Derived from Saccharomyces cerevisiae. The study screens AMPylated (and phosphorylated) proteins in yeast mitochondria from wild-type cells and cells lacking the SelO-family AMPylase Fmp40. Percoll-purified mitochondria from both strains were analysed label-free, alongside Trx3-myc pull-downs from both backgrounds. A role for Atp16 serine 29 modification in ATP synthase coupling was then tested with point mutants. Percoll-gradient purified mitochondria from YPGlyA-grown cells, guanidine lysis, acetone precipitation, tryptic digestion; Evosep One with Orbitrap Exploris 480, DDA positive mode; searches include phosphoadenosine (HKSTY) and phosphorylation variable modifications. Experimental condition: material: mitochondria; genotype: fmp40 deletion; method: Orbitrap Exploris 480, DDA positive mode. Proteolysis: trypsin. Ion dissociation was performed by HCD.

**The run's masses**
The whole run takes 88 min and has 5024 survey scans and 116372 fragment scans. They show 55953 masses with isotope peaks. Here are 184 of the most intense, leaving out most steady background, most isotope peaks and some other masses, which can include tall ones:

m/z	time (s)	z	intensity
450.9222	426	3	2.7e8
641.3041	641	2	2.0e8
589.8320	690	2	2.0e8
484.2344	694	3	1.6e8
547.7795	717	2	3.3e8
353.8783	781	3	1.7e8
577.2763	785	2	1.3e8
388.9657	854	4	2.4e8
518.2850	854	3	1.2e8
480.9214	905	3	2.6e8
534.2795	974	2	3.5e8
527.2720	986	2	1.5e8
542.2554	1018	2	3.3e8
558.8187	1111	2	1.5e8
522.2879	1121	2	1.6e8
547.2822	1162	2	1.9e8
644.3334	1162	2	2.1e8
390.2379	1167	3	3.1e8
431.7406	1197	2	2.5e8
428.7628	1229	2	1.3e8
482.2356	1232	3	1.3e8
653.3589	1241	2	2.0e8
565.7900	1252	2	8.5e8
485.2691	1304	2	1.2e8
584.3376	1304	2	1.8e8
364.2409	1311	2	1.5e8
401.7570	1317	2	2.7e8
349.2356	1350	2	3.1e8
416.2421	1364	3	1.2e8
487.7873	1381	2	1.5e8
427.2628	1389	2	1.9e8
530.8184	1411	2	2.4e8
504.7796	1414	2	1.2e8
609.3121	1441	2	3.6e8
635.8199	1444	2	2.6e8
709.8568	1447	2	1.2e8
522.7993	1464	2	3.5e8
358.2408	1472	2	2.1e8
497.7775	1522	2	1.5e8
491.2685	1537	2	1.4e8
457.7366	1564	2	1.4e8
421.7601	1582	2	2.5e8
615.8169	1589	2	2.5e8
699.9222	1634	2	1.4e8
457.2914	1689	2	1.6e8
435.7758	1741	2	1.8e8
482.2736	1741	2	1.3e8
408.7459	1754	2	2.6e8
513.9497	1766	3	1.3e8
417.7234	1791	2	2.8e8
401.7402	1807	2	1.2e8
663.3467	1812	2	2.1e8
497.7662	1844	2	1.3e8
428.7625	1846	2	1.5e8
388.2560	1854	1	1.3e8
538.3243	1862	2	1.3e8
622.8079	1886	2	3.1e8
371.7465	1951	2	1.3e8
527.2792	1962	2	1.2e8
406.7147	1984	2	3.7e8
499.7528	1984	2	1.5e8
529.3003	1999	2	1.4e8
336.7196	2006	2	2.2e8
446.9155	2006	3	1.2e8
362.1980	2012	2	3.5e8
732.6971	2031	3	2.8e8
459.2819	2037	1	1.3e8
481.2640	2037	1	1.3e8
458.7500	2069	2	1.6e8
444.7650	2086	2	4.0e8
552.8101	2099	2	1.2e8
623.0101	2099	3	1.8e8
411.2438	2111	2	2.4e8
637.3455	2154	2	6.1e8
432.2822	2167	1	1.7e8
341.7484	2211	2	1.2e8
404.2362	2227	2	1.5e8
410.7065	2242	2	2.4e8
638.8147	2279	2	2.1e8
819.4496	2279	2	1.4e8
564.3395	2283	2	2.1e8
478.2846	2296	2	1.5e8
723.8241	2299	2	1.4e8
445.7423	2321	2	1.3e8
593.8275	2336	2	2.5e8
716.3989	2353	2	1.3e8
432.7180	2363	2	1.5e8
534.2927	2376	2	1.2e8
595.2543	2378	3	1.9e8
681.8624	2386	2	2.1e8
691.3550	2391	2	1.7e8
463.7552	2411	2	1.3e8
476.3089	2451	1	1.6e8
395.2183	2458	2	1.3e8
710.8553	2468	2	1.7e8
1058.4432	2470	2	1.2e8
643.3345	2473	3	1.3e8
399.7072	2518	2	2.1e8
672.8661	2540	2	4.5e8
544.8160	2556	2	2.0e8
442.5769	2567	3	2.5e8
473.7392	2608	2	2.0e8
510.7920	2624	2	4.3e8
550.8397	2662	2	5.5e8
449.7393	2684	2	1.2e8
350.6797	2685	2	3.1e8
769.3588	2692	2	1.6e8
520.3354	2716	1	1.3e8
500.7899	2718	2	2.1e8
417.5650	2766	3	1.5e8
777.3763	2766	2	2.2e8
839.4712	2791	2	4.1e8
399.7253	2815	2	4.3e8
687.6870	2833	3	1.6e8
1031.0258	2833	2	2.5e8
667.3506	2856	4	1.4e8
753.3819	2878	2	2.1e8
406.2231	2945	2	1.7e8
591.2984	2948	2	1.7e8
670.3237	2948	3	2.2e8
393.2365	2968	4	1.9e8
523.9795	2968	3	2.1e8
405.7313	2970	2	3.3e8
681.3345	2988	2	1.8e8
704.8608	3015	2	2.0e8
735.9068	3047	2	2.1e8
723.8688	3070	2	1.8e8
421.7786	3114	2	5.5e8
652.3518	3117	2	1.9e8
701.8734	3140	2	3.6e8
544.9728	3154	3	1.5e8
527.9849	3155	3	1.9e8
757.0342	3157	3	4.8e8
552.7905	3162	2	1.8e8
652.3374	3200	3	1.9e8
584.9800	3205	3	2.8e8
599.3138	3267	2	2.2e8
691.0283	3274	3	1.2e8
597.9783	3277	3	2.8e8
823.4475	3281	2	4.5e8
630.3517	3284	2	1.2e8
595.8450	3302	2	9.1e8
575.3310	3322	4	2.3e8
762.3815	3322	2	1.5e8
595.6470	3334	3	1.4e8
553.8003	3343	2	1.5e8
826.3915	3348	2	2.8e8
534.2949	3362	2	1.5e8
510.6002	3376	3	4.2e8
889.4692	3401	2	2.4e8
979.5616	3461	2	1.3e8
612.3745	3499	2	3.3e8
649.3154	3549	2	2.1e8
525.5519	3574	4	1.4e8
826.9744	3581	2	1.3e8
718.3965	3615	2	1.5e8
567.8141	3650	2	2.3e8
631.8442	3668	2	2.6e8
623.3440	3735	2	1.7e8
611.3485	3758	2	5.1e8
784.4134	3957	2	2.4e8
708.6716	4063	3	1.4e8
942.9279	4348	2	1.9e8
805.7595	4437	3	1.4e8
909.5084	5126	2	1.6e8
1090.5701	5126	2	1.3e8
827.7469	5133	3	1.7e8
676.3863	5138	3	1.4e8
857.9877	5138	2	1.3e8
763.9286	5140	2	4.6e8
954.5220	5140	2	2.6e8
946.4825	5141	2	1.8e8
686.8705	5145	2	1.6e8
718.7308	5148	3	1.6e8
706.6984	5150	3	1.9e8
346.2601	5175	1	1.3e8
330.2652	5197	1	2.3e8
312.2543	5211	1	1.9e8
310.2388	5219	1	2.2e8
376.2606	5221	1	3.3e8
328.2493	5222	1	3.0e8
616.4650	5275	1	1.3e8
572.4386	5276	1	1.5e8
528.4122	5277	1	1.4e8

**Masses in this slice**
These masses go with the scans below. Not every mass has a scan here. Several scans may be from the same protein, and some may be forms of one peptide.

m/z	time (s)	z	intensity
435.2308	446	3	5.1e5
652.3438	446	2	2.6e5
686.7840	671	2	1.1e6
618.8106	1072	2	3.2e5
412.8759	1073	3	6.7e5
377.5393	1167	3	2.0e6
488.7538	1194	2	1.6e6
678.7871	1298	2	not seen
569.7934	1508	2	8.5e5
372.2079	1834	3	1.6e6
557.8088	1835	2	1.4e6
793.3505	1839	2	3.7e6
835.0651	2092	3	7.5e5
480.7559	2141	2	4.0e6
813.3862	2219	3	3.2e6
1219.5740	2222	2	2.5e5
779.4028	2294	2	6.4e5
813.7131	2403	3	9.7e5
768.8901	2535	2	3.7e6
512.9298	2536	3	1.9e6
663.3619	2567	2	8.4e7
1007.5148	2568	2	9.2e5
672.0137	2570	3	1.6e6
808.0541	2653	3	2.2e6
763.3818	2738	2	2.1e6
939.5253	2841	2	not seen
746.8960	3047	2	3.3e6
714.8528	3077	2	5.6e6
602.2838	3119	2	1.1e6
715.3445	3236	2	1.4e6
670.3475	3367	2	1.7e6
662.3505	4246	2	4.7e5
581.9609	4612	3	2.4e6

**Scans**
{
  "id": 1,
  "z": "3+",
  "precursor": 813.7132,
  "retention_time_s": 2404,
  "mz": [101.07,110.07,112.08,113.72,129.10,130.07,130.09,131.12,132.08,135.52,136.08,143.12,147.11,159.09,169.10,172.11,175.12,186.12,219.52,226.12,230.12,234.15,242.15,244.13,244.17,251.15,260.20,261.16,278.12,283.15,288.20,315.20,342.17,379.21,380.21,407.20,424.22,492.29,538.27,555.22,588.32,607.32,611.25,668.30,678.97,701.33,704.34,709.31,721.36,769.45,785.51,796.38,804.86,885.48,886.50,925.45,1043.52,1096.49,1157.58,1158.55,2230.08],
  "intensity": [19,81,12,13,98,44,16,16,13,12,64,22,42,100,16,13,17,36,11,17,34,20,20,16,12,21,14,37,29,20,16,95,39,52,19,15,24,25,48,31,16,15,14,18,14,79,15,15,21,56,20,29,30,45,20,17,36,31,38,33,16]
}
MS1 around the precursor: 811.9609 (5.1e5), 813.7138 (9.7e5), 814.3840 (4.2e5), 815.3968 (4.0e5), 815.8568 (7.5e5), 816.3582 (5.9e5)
Top hit: LQHLN[+0.9840]NM[+15.9949]NNWNTQIYNYNK
Certainty: 90%
Next best: LQHLNN[+0.9840]M[+15.9949]NNWNTQIYNYNK (10%)
Protein: Small ribosomal subunit protein uS3m (VAR1, P02381)
Fragment annotation under the best match:
101.07	Imm-Q
110.07	Imm-H
129.10	y1-H2O
130.09	y1-NH3
136.08	Imm-Y
147.11	y1
159.09	Imm-W
230.12	internal TQ
242.15	b2
244.13	y2-NH3
251.15	internal HL
261.16	y2
278.12	internal YN
379.21	b3
424.22	y3
492.29	b4
538.27	y4
607.32	b5
701.33	y5
704.34	b6-NH3
721.36	b6
804.86	b13-NH3²⁺
925.45	y7-NH3
1043.52	y8
1096.49	b9
1157.58	y9

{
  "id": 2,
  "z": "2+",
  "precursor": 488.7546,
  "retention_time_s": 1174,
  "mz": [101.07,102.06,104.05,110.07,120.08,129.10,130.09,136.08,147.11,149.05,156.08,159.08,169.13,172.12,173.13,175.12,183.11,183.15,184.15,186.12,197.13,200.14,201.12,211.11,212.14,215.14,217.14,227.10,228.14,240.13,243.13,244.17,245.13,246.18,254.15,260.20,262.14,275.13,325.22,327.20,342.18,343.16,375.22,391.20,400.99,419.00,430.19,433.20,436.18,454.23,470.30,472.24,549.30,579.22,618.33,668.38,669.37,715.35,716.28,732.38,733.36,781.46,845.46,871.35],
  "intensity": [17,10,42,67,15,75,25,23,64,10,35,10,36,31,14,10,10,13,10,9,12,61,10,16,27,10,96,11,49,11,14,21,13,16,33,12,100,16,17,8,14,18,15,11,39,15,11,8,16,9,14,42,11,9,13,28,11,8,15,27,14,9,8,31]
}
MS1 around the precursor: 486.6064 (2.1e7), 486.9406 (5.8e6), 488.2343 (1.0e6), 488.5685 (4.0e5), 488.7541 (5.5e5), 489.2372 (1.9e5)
Top hit: MLNNIM[+15.9949]PK
Certainty: 99%
Protein: Small ribosomal subunit protein uS3m (VAR1, P02381)
Fragment annotation:
104.05	Imm-M
129.10	y1-H2O
130.09	y1-NH3
147.11	y1
217.14	a2
244.17	y2
245.13	b2
327.20	y3-CH4SO
342.18	internal LNN
391.20	y3
618.33	y5
715.35	y6-NH3
732.38	y6
781.46	y7-CH4SO
845.46	y7

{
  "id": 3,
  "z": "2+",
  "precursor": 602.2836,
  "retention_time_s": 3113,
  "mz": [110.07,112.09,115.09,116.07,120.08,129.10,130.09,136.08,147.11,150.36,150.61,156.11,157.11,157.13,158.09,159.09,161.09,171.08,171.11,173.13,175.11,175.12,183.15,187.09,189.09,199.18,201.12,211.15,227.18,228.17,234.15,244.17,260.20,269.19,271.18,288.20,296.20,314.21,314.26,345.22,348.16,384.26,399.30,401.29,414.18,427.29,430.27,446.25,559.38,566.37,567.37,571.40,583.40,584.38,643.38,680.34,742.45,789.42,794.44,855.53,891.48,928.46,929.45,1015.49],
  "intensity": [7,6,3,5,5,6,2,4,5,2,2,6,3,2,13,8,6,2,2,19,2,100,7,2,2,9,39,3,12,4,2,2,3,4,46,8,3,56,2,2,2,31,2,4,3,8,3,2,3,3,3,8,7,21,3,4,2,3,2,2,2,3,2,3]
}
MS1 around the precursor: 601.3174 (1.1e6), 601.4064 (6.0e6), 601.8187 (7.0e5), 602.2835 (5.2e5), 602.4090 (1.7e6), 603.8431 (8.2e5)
Top hit: TSSGSDFFDLK
Certainty: 90%
Protein: ATP-dependent permease MDL2, mitochondrial (MDL2, P33311)
Fragment annotation:
120.08	Imm-F
129.10	y1-H2O
130.09	y1-NH3
147.11	y1
161.09	a2
171.08	b2-H2O
189.09	b2
260.20	y2
928.46	y8
1015.49	y9

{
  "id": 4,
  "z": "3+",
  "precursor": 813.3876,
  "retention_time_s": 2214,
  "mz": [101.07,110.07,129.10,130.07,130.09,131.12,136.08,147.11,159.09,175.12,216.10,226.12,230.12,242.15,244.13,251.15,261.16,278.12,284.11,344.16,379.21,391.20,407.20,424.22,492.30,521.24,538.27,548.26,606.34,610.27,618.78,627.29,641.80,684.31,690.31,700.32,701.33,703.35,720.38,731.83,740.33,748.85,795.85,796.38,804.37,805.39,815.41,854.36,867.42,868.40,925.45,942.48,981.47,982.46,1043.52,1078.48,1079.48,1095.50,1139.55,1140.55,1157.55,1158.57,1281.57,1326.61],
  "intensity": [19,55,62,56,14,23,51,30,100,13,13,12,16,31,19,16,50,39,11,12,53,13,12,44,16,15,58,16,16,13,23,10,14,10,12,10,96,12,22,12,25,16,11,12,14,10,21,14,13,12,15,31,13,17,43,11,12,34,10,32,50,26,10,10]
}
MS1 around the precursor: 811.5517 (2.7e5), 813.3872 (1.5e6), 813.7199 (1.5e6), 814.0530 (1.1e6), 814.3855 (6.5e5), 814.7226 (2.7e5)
Compared with scan 1, this peptide measures about 0.98 Da lighter. Recurring here: scan 1's b4, y1, y2, y3, y4, y5, y8 and y9. Moved by the same mass: that scan's b5 to 606.34, b6 to 720.38, b9 to 1095.50.
Top hit: LQHLNNM[+15.9949]NNWNTQIYNYNK
Certainty: 99%
Protein: Small ribosomal subunit protein uS3m (VAR1, P02381)
Fragment annotation:
101.07	Imm-Q
110.07	Imm-H
129.10	y1-H2O
130.09	y1-NH3
136.08	Imm-Y
147.11	y1
159.09	Imm-W
216.10	internal NT
230.12	internal TQ
242.15	b2
244.13	y2-NH3
251.15	internal HL
261.16	y2
278.12	internal YN
379.21	b3
391.20	internal IYN
424.22	y3
492.30	b4
521.24	y4-NH3
538.27	y4
548.26	b9²⁺
606.34	b5
684.31	y5-NH3
701.33	y5
703.35	b6-NH3
720.38	b6
740.33	b12-NH3²⁺
748.85	b12²⁺
804.37	b13-NH3²⁺
867.42	b7
925.45	y7-NH3
942.48	y7
981.47	b8
1043.52	y8
1078.48	b9-NH3
1079.48	b9-NH3 isotope
1095.50	b9
1139.55	y9-H2O
1140.55	y9-NH3
1157.55	y9
1281.57	b10
1326.61	y10-NH3

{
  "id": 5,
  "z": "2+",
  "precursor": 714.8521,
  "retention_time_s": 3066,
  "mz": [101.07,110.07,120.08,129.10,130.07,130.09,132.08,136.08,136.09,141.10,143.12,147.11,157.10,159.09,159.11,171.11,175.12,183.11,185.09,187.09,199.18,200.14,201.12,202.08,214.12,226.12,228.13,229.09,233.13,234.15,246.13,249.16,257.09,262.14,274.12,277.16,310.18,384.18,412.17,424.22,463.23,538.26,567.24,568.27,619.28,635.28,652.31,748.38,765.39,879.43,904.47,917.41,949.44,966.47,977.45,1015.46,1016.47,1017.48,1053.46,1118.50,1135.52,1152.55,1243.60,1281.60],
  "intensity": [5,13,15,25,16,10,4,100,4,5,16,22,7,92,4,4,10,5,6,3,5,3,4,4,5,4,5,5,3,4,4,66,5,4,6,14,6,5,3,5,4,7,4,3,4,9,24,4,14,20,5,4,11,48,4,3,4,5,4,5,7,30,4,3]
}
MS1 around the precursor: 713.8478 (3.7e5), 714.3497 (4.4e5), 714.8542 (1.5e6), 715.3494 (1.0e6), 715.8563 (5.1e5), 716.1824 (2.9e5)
Top hit: YLWSNINNNYK
Certainty: 99%
Protein: Small ribosomal subunit protein uS3m (VAR1, P02381)
Fragment annotation:
129.10	y1-H2O
130.09	y1-NH3
136.08	Imm-Y
147.11	y1
159.09	Imm-W
200.14	internal NI-CO
202.08	internal SN
228.13	internal NI
229.09	internal NN
246.13	internal WS-CO
249.16	a2
274.12	internal WS
277.16	b2
310.18	y2
424.22	y3
463.23	b3
538.26	y4
568.27	y9-NH3²⁺
635.28	y5-NH3
652.31	y5
748.38	y6-NH3
765.39	y6
879.43	y7
949.44	y8-NH3
966.47	y8
1135.52	y9-NH3
1152.55	y9

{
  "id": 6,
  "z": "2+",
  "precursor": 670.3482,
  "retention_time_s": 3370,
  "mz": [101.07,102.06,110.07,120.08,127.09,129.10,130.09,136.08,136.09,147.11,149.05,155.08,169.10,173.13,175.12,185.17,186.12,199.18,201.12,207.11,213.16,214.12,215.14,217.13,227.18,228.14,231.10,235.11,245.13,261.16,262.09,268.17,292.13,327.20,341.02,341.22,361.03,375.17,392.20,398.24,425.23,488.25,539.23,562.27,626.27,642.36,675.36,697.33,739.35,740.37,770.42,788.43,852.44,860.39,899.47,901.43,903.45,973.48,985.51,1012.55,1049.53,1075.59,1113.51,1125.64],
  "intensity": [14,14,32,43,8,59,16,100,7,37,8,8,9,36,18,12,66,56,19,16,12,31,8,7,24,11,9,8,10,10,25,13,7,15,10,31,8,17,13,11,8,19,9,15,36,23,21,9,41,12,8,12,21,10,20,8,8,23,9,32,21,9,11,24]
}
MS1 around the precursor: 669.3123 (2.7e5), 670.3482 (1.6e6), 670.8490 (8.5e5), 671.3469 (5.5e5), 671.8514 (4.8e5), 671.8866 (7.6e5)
Top hit: LLNM[+15.9949]ILSM[+15.9949]MNK
Certainty: 98%
Protein: Small ribosomal subunit protein uS3m (VAR1, P02381)
Fragment annotation:
129.10	y1-H2O
130.09	y1-NH3
147.11	y1
199.18	a2
227.18	b2
261.16	y2
341.22	b3
375.17	y3-NH3
392.20	y3
488.25	b4
539.23	y4
562.27	y5-CH4SO
626.27	y5
675.36	y6-CH4SO
739.35	y6
788.43	y7-CH4SO
852.44	y7
1113.51	y9

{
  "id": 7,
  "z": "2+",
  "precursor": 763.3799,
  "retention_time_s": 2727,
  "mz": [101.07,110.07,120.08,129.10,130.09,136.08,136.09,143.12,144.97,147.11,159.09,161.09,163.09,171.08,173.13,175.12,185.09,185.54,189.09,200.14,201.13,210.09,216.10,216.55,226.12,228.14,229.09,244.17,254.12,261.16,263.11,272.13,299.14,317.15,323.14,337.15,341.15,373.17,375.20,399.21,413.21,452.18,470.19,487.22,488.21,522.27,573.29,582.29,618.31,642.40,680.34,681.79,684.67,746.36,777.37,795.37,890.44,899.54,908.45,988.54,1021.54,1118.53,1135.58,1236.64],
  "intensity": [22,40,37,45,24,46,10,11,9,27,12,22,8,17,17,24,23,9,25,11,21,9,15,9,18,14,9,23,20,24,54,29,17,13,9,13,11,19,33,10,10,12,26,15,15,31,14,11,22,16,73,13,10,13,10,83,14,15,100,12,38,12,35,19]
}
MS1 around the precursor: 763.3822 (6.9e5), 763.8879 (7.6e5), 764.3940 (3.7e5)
Top hit: TSTTNLLN[+0.9840]GTFNNK
Certainty: 99%
Protein: Small ribosomal subunit protein uS3m (VAR1, P02381)
Fragment annotation:
120.08	Imm-F
129.10	y1-H2O
130.09	y1-NH3
147.11	y1
161.09	a2
171.08	b2-H2O
189.09	b2
200.14	internal NL-CO
216.10	internal TN
228.14	internal NL
229.09	internal NN
261.16	y2
272.13	b3-H2O
299.14	internal TTN-H2O
317.15	internal TTN
373.17	b4-H2O
375.20	y3
487.22	b5-H2O
488.21	b5-NH3
522.27	y4
618.31	b6
680.34	y6
795.37	y7
890.44	y8-H2O
908.45	y8
1021.54	y9
1135.58	y10

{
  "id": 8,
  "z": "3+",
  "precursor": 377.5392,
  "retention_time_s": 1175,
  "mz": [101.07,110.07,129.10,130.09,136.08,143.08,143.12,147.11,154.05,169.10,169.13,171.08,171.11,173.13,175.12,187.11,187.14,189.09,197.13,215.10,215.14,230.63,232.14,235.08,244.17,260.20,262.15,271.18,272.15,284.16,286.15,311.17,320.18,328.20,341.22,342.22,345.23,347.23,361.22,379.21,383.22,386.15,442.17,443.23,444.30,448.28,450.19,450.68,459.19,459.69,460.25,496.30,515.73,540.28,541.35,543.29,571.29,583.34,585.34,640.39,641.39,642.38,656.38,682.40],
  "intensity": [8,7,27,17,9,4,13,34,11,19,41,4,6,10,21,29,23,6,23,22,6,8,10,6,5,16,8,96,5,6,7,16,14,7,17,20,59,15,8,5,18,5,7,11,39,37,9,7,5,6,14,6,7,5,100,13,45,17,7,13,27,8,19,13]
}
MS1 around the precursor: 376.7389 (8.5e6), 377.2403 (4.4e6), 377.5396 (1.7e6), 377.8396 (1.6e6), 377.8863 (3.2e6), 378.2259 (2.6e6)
Top hit: SM[+15.9949]TIVSIAHR
Certainty: 90%
Protein: ATP-dependent permease MDL2, mitochondrial (MDL2, P33311)
Fragment annotation:
110.07	Imm-H
171.08	b2-CH4SO
175.12	y1
235.08	b2
383.22	y3
496.30	y4
583.34	y5
682.40	y6
Further peaks fit a co-eluting peptide: VDPVLGR (2+, m/z 378.23): b2 215.10, y2 232.14, y3 345.23, y4 444.30, y5 541.35, y6 656.38

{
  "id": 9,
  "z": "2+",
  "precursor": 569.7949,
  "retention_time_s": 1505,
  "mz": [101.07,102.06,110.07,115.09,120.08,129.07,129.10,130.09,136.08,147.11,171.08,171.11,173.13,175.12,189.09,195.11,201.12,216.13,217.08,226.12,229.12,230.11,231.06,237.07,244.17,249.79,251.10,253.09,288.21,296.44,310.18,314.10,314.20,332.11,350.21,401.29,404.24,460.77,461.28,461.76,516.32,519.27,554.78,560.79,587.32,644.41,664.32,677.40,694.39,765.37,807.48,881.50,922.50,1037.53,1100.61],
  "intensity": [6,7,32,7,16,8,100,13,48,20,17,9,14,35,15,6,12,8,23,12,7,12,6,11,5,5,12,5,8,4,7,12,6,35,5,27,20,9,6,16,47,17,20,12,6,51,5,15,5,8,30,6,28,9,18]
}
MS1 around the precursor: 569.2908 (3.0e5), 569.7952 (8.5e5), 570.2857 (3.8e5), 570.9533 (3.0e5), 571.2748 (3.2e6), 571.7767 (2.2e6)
Top hit: TDDYKDIIR
Certainty: 99%
Protein: ATP-dependent permease MDL2, mitochondrial (MDL2, P33311)
Fragment annotation:
136.08	Imm-Y
175.12	y1
189.09	a2
201.12	internal DI-CO
217.08	b2
229.12	internal DI
231.06	internal DD
288.21	y2
314.10	b3-H2O
314.20	y5-NH3²⁺
332.11	b3
401.29	y3
404.24	y6²⁺
461.76	y7²⁺
516.32	y4
519.27	y8²⁺
560.79	prec-H2O²⁺
644.41	y5
807.48	y6
922.50	y7
1037.53	y8

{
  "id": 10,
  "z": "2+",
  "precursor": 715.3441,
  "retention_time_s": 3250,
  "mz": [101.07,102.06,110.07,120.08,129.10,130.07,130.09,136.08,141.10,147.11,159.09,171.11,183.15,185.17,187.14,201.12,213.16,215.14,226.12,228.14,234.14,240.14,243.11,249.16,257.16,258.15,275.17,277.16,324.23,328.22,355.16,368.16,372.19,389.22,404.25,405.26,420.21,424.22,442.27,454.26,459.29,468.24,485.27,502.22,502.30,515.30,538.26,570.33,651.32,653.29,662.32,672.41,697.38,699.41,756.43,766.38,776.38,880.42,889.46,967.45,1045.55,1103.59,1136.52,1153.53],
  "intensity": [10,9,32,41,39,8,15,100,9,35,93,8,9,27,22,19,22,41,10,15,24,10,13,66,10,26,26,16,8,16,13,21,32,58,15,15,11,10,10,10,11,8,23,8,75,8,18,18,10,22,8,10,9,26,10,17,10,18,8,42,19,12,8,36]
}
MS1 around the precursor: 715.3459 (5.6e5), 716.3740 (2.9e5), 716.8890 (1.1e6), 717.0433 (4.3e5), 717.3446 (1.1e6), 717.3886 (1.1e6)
Compared with scan 5, the neutral mass is about 0.98 Da heavier. The peaks in common include that scan's b2, y1, y3 and y4. Moved by the same mass: that scan's y5 to 653.29, y6 to 766.38, y7 to 880.42, y8 to 967.45, y9 to 1153.53.
Top hit: YLWSNIN[+0.9840]NNYK
Certainty: 90%
Next best: YLWSNINN[+0.9840]NYK (5%)
Protein: Small ribosomal subunit protein uS3m (VAR1, P02381)
Fragment annotation under the best match:
129.10	y1-H2O
130.09	y1-NH3
136.08	Imm-Y
147.11	y1
159.09	Imm-W
249.16	a2
277.16	b2
424.22	y3
538.26	y4
653.29	y5
766.38	y6
880.42	y7
967.45	y8
1136.52	y9-NH3
1153.53	y9

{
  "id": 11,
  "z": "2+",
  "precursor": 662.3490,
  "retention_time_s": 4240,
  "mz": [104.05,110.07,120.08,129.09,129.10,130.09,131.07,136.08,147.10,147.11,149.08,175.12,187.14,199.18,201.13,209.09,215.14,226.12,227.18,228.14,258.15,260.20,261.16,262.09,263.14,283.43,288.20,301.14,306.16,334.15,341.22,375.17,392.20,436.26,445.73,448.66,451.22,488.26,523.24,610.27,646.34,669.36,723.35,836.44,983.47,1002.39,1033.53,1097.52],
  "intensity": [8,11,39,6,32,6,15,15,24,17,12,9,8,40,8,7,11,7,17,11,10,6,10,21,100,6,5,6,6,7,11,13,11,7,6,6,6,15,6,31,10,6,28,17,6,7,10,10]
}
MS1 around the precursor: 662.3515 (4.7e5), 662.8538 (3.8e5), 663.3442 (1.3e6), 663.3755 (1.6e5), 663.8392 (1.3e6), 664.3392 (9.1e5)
Compared with scan 6, this peptide measures about 16.00 Da lighter. Shared peaks include that scan's b2, b3, b4, y1, y2 and y3. Moved by the same mass: that scan's y4 to 523.24, y5 to 610.27, y6 to 723.35, y7 to 836.44, y9 to 1097.52.
Top hit: LLNM[+15.9949]ILSMMNK
Certainty: 99%
Protein: Small ribosomal subunit protein uS3m (VAR1, P02381)
Fragment annotation:
104.05	Imm-M
129.10	y1-H2O
130.09	y1-NH3
147.11	y1
199.18	a2
227.18	b2
261.16	y2
341.22	b3
375.17	y3-NH3
392.20	y3
488.26	b4
523.24	y4
610.27	y5
723.35	y6
836.44	y7
983.47	y8
1033.53	y9-CH4SO
1097.52	y9

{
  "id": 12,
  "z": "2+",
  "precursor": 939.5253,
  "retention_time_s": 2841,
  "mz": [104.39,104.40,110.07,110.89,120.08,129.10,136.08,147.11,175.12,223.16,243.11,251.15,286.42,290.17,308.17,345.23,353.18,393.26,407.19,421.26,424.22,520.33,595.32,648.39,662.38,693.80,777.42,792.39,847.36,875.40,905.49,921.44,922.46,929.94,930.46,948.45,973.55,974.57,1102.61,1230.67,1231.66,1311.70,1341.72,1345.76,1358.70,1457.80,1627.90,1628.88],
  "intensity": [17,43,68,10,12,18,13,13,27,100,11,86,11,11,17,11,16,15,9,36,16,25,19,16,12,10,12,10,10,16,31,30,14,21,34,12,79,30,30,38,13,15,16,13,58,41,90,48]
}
Top hit: HIGIVQQEPVLMSGTIR
Certainty: 99%
Protein: ATP-dependent permease MDL2, mitochondrial (MDL2, P33311)
Fragment annotation:
110.07	Imm-H
175.12	y1
223.16	a2
251.15	b2
290.17	b3-H2O
308.17	b3
393.26	a4
421.26	b4
520.33	b5
648.39	b6
777.42	y7
905.49	b8
973.55	y9
1102.61	y10
1230.67	y11
1341.72	y12-NH3
1345.76	b12
1358.70	y12
1457.80	y13
1627.90	y15

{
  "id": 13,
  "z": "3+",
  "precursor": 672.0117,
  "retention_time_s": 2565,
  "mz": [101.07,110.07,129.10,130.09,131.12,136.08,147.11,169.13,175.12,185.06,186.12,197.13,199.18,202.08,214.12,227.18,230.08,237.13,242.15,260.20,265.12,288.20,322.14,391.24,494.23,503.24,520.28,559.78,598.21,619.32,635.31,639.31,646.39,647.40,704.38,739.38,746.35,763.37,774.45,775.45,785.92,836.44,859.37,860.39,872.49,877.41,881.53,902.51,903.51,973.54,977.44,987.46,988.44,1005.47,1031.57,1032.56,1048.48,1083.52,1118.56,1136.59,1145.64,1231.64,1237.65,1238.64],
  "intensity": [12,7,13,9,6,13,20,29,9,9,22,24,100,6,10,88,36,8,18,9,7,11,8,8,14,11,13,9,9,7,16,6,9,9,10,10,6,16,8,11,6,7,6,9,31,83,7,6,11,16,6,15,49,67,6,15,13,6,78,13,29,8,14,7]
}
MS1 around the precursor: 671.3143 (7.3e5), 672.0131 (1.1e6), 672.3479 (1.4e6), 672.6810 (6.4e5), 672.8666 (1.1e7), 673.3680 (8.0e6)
Top hit: DNITYGLTYTPTKEEIR
Certainty: 99%
Protein: ATP-dependent permease MDL2, mitochondrial (MDL2, P33311)
Fragment annotation:
136.08	Imm-Y
175.12	y1
202.08	a2
230.08	b2
288.20	y2
619.32	y10²⁺
704.38	y12²⁺
785.92	y13²⁺
836.44	y14²⁺
872.49	y7
973.54	y8
1136.59	y9
1237.65	y10

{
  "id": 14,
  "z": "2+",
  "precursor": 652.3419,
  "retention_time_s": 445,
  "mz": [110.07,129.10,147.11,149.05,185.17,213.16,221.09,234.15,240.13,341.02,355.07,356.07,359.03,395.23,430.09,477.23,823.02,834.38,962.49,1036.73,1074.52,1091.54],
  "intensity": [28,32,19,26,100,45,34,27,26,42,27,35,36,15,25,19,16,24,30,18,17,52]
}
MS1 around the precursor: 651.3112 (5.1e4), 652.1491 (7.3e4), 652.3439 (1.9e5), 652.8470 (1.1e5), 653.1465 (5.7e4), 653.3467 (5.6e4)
Top hit: VIEKEDLNESK
Certainty: 99%
Protein: ATP-dependent permease MDL2, mitochondrial (MDL2, P33311)
Fragment annotation:
129.10	y1-H2O
147.11	y1
185.17	a2
213.16	b2
234.15	y2
477.23	y4
834.38	y7
962.49	y8
1074.52	y9-NH3
1091.54	y9

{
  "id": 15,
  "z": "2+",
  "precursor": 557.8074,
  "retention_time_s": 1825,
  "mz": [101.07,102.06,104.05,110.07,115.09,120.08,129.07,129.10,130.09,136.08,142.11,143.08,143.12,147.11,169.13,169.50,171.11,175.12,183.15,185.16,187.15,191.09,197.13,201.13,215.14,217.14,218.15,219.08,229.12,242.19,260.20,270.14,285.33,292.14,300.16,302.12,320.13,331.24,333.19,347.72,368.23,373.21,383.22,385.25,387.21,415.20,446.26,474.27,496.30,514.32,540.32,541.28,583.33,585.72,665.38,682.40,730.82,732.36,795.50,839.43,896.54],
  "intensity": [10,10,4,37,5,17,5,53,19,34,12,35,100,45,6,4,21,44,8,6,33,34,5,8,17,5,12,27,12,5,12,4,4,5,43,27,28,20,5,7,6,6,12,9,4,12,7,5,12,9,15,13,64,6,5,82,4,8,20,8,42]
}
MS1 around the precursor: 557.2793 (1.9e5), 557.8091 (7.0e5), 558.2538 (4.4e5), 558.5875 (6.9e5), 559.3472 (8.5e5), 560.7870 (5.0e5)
Relative to scan 8, the neutral mass is about 16.00 Da lighter. The peaks in common include that scan's y1, y4, y5 and y6. Shifted by that mass: that scan's b2 to 219.08.
Top hit: SMTIVSIAHR
Certainty: 99%
Protein: ATP-dependent permease MDL2, mitochondrial (MDL2, P33311)
Fragment annotation:
104.05	Imm-M
110.07	Imm-H
175.12	y1
187.15	internal TI-CO
191.09	a2
197.13	internal TI-H2O
201.13	internal SI
215.14	internal TI
219.08	b2
292.14	a3
302.12	b3-H2O
320.13	b3
333.19	y6-NH3²⁺
415.20	b4-H2O
496.30	y4
583.33	y5
665.38	y6-NH3
682.40	y6
896.54	y8

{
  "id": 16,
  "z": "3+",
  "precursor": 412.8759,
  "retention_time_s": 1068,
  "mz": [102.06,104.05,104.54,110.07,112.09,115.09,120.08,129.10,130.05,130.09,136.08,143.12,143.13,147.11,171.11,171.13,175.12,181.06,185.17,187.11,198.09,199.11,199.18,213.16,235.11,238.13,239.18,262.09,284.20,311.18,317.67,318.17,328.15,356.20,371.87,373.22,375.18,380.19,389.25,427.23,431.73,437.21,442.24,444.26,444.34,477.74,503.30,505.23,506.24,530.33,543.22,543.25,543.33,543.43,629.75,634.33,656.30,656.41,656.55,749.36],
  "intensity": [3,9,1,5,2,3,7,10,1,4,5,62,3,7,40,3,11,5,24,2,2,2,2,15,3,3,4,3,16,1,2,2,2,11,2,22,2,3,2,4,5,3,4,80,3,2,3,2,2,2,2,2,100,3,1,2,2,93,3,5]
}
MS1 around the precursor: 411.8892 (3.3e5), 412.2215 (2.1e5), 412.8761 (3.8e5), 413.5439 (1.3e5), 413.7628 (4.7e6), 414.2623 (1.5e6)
Top hit: NM[+15.9949]LLDMNNKK
Certainty: 90%
Protein: Small ribosomal subunit protein uS3m (VAR1, P02381)
Fragment annotation:
104.05	Imm-M
129.10	y1-H2O
130.09	y1-NH3
147.11	y1
198.09	b2-CH4SO
262.09	b2
317.67	y5²⁺
375.18	y6²⁺
389.25	y3
431.73	y7²⁺
503.30	y4
634.33	y5
749.36	y6
Further peaks fit a co-eluting peptide: AVIVAPTR (2+, m/z 413.76): b2 171.11, y1 175.12, b3 284.20, y3 373.22, y4 444.26, y5 543.33, y6 656.41

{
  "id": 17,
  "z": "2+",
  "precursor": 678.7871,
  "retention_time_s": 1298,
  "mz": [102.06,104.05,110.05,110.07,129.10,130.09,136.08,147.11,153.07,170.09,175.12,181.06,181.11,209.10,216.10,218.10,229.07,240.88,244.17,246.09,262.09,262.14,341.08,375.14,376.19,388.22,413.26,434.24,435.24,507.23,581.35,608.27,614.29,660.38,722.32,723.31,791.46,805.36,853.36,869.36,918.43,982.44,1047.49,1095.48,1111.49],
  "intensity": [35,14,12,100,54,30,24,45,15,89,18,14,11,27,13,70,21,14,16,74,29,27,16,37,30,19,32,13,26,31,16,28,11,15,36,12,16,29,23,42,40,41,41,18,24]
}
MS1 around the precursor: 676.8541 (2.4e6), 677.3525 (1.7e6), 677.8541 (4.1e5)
Top hit: NMEIM[+15.9949]NTMNDK
Certainty: 99%
Protein: Small ribosomal subunit protein uS3m (VAR1, P02381)
Fragment annotation:
102.06	Imm-E
104.05	Imm-M
129.10	y1-H2O
130.09	y1-NH3
147.11	y1
218.10	a2
229.07	b2-NH3
246.09	b2
262.14	y2
375.14	b3
376.19	y3
507.23	y4
608.27	y5
722.32	y6
805.36	y7-CH4SO
869.36	y7
982.44	y8
1047.49	y9-CH4SO
1111.49	y9

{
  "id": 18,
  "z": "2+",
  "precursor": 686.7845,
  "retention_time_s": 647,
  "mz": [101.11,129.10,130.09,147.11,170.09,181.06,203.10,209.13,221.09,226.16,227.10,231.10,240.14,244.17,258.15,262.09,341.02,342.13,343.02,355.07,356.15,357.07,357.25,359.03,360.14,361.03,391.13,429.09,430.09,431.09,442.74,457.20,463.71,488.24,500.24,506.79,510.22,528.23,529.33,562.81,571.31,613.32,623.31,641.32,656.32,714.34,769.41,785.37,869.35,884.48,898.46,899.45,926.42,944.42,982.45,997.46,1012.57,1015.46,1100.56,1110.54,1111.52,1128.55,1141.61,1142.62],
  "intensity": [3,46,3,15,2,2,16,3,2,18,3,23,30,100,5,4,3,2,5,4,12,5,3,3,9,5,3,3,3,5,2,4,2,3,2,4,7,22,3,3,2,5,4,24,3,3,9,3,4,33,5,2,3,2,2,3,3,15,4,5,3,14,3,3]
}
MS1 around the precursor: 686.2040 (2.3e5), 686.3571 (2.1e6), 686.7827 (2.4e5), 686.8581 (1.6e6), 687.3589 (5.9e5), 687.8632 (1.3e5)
Against scan 17, the neutral mass is about 15.99 Da heavier. Recurring here: that scan's y1, y7 and y8. Shifted by that mass: that scan's b2 to 262.09, b3 to 391.13.
Top hit: NM[+15.9949]EIM[+15.9949]NTMNDK
Certainty: 65%
Next best: NM[+15.9949]EIMNTM[+15.9949]NDK (25%)
Protein: Small ribosomal subunit protein uS3m (VAR1, P02381)
Fragment annotation under the best match:
101.11	Imm-K
129.10	y1-H2O
130.09	y1-NH3
147.11	y1
262.09	b2
391.13	b3
869.35	y7
982.45	y8

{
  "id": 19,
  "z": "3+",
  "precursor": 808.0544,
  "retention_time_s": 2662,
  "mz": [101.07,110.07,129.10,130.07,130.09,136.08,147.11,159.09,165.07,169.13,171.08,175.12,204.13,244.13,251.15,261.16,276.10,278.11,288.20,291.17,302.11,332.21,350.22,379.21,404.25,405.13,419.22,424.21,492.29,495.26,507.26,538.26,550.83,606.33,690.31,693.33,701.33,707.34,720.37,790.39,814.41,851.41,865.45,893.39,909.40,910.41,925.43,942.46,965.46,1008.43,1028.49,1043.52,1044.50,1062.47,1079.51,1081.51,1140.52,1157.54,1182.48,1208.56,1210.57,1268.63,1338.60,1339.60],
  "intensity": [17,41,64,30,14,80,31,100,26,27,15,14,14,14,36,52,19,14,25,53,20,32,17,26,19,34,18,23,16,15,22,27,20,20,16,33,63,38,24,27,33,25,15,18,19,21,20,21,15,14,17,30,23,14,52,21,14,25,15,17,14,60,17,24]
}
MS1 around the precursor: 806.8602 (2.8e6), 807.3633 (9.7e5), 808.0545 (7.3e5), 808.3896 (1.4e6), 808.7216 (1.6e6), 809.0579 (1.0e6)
Against scan 4, this peptide measures about 16.00 Da lighter. Recurring here: scan 4's y1, y2, y3, y4, y5, y7, y8 and y9. Shifted by that mass: that scan's b7 to 851.41, b8 to 965.46, b9 to 1079.51.
Top hit: LQHLNNMNNWNTQIYNYNK
Certainty: 99%
Protein: Small ribosomal subunit protein uS3m (VAR1, P02381)
Fragment annotation:
101.07	Imm-Q
110.07	Imm-H
129.10	y1-H2O
130.09	y1-NH3
136.08	Imm-Y
147.11	y1
159.09	Imm-W
244.13	y2-NH3
251.15	internal HL
261.16	y2
278.11	internal YN
379.21	b3
424.21	y3
492.29	b4
538.26	y4
606.33	b5
690.31	b11²⁺
701.33	y5
720.37	b6
814.41	y6
851.41	b7
925.43	y7-NH3
942.46	y7
965.46	b8
1043.52	y8
1062.47	b9-NH3
1079.51	b9
1081.51	b17²⁺
1140.52	y9-NH3
1157.54	y9

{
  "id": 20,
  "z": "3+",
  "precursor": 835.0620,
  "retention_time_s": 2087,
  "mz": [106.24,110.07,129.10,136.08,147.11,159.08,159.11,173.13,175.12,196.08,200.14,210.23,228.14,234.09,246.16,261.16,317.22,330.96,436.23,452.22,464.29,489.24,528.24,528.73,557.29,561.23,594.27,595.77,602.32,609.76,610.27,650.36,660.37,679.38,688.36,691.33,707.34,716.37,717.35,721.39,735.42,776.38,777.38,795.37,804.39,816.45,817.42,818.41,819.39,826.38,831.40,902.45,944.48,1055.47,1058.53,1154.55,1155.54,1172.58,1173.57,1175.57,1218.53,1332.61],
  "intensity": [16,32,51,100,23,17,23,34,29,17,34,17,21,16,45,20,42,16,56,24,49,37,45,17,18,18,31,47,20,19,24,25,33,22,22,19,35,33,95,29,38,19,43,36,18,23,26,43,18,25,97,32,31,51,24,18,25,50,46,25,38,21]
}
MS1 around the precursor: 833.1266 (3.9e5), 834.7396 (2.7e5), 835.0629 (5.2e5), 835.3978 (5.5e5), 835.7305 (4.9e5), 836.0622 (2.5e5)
Top hit: LNDHNISM[+15.9949]NYINNIN[+0.9840]NINNNK
Certainty: 50%
Next best: LNDHNISM[+15.9949]NYINNINN[+0.9840]INNNK (50%)
Protein: Small ribosomal subunit protein uS3m (VAR1, P02381)
Fragment annotation under the best match:
110.07	Imm-H
129.10	y1-H2O
136.08	Imm-Y
147.11	y1
200.14	a2
228.14	b2
261.16	y2
489.24	y4
528.24	b9²⁺
594.27	b5
602.32	y5
609.76	b10²⁺
707.34	b6
716.37	y6
776.38	b7-H2O
831.40	y7
944.48	y8
1055.47	b9
1058.53	y9
1155.54	y10-NH3
1172.58	y10
1218.53	b10

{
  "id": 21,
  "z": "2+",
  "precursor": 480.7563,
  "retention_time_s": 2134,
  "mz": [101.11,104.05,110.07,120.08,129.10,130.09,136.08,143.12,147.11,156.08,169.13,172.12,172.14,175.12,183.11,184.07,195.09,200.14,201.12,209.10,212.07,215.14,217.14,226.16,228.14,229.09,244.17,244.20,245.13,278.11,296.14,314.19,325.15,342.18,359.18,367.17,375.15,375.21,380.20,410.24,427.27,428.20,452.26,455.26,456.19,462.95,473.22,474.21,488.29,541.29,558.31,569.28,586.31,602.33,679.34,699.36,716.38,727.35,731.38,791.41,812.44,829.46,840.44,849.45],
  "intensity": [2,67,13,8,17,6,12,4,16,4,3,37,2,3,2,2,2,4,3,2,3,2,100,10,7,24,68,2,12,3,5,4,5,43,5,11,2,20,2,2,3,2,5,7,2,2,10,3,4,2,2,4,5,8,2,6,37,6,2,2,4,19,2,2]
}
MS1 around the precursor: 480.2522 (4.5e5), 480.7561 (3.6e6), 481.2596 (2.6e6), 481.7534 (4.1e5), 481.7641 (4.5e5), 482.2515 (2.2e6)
Against scan 2, this peptide measures about 16.00 Da lighter. The peaks in common include scan 2's b2, y1 and y2. Shifted by that mass: scan 2's y3 to 375.21, y5 to 602.33, y6 to 716.38, y7 to 829.46.
Top hit: MLNNIMPK
Certainty: 99%
Protein: Small ribosomal subunit protein uS3m (VAR1, P02381)
Fragment annotation:
101.11	Imm-K
104.05	Imm-M
129.10	y1-H2O
130.09	y1-NH3
147.11	y1
200.14	internal LN-CO
217.14	a2
226.16	y2-H2O
228.14	internal LN
229.09	internal NN
244.17	y2
245.13	b2
342.18	internal LNN
359.18	b3
375.21	y3
455.26	internal LNNI
456.19	b4-NH3
473.22	b4
488.29	y4
558.31	a5
586.31	b5
602.33	y5
699.36	y6-NH3
716.38	y6
812.44	y7-NH3
829.46	y7

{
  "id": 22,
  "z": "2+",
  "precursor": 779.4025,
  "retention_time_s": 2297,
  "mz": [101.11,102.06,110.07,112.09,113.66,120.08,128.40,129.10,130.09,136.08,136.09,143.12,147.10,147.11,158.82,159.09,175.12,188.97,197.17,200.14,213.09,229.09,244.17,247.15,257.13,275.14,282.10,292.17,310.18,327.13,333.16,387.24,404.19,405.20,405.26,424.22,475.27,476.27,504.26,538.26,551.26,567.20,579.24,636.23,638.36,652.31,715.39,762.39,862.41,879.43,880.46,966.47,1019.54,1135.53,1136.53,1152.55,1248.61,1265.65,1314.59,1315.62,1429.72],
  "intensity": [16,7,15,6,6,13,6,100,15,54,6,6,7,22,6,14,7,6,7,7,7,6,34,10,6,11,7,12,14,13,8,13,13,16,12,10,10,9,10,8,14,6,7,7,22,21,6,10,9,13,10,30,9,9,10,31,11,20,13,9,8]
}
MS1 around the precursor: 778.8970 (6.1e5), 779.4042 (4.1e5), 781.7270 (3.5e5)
Top hit: KYLWSNINNNYK picked at isotope +1
Certainty: 99%
Protein: Small ribosomal subunit protein uS3m (VAR1, P02381)
Fragment annotation:
101.11	a1
129.10	y1-H2O
130.09	y1-NH3
136.08	Imm-Y
147.11	y1
159.09	Imm-W
229.09	internal NN
275.14	b2-NH3
292.17	b2
310.18	y2
387.24	b3-H2O
405.26	b3
424.22	y3
538.26	y4
652.31	y5
862.41	y7-NH3
879.43	y7
966.47	y8
1019.54	b8
1135.53	y9-NH3
1136.53	y9-NH3 isotope
1152.55	y9
1248.61	y10-NH3
1265.65	y10

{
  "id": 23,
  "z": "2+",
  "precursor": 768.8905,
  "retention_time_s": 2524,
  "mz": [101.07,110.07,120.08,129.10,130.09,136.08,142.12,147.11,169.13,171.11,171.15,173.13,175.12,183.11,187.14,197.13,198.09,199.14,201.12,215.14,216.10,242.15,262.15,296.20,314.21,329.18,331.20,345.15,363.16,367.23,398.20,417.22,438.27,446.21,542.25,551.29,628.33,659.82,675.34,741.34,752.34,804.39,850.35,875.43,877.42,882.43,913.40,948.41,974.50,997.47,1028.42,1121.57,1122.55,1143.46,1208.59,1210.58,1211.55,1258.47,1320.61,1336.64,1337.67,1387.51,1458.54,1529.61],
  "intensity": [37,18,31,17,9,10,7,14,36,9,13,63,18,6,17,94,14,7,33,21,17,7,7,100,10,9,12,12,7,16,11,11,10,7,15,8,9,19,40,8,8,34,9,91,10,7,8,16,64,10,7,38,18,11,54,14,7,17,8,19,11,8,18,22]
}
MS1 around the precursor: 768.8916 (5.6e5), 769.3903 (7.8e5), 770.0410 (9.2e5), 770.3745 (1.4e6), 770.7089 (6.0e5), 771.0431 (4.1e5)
Top hit: TVQSFVAEGNELSR
Certainty: 99%
Protein: ATP-dependent permease MDL2, mitochondrial (MDL2, P33311)
Fragment annotation:
101.07	Imm-Q
120.08	Imm-F
171.11	internal VA
173.13	a2
175.12	y1
183.11	b2-H2O
198.09	internal QS-H2O
201.12	b2
216.10	internal QS
262.15	y2
329.18	b3
398.20	b4-H2O
659.82	y12-H2O²⁺
675.34	y6
804.39	y7
875.43	y8
974.50	y9
1121.57	y10
1208.59	y11
1336.64	y12

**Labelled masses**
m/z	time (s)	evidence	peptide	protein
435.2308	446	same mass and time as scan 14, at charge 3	VIEKEDLNESK	MDL2
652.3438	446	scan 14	VIEKEDLNESK	MDL2
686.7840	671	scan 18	NM[+15.9949]EIM[+15.9949]NTMNDK (site uncertain)	VAR1
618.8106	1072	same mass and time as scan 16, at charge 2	NM[+15.9949]LLDMNNKK	VAR1
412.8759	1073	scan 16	NM[+15.9949]LLDMNNKK	VAR1
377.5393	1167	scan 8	SM[+15.9949]TIVSIAHR	MDL2
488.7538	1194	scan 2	MLNNIM[+15.9949]PK	VAR1
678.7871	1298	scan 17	NMEIM[+15.9949]NTMNDK	VAR1
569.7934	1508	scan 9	TDDYKDIIR	MDL2
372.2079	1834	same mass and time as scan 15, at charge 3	SMTIVSIAHR	MDL2
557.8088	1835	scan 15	SMTIVSIAHR	MDL2
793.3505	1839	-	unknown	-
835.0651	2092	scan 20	LNDHNISM[+15.9949]NYINNIN[+0.9840]NINNNK (site uncertain)	VAR1
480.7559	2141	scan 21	MLNNIMPK	VAR1
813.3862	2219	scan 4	LQHLNNM[+15.9949]NNWNTQIYNYNK	VAR1
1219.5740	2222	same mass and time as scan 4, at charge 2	LQHLNNM[+15.9949]NNWNTQIYNYNK	VAR1
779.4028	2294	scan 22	KYLWSNINNNYK picked at isotope +1	VAR1
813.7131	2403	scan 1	LQHLN[+0.9840]NM[+15.9949]NNWNTQIYNYNK (site uncertain)	VAR1
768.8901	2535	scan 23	TVQSFVAEGNELSR	MDL2
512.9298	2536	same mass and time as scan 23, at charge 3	TVQSFVAEGNELSR	MDL2
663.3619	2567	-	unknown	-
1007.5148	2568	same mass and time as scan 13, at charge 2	DNITYGLTYTPTKEEIR	MDL2
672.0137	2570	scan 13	DNITYGLTYTPTKEEIR	MDL2
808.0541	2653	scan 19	LQHLNNMNNWNTQIYNYNK	VAR1
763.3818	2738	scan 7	TSTTNLLN[+0.9840]GTFNNK	VAR1
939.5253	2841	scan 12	HIGIVQQEPVLMSGTIR	MDL2
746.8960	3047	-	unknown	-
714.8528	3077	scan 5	YLWSNINNNYK	VAR1
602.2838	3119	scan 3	TSSGSDFFDLK	MDL2
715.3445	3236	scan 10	YLWSNIN[+0.9840]NNYK (site uncertain)	VAR1
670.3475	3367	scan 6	LLNM[+15.9949]ILSM[+15.9949]MNK	VAR1
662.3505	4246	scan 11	LLNM[+15.9949]ILSMMNK	VAR1
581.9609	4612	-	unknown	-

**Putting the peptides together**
- Scans 1, 2, 4, 5, 6, 7, 10, 11, 16, 17, 18, 19, 20, 21 and 22: 9 peptides of Small ribosomal subunit protein uS3m (VAR1, P02381). These scans cover residues 5-15, 40-49, 84-113, 243-271 and 342-367 of its 398 residues.
- Scans 3, 8, 9, 12, 13, 14, 15 and 23: 7 peptides of ATP-dependent permease MDL2, mitochondrial (MDL2, P33311). These scans cover residues 99-107, 149-159, 319-332, 523-556, 636-645 and 703-713 of its 773 residues.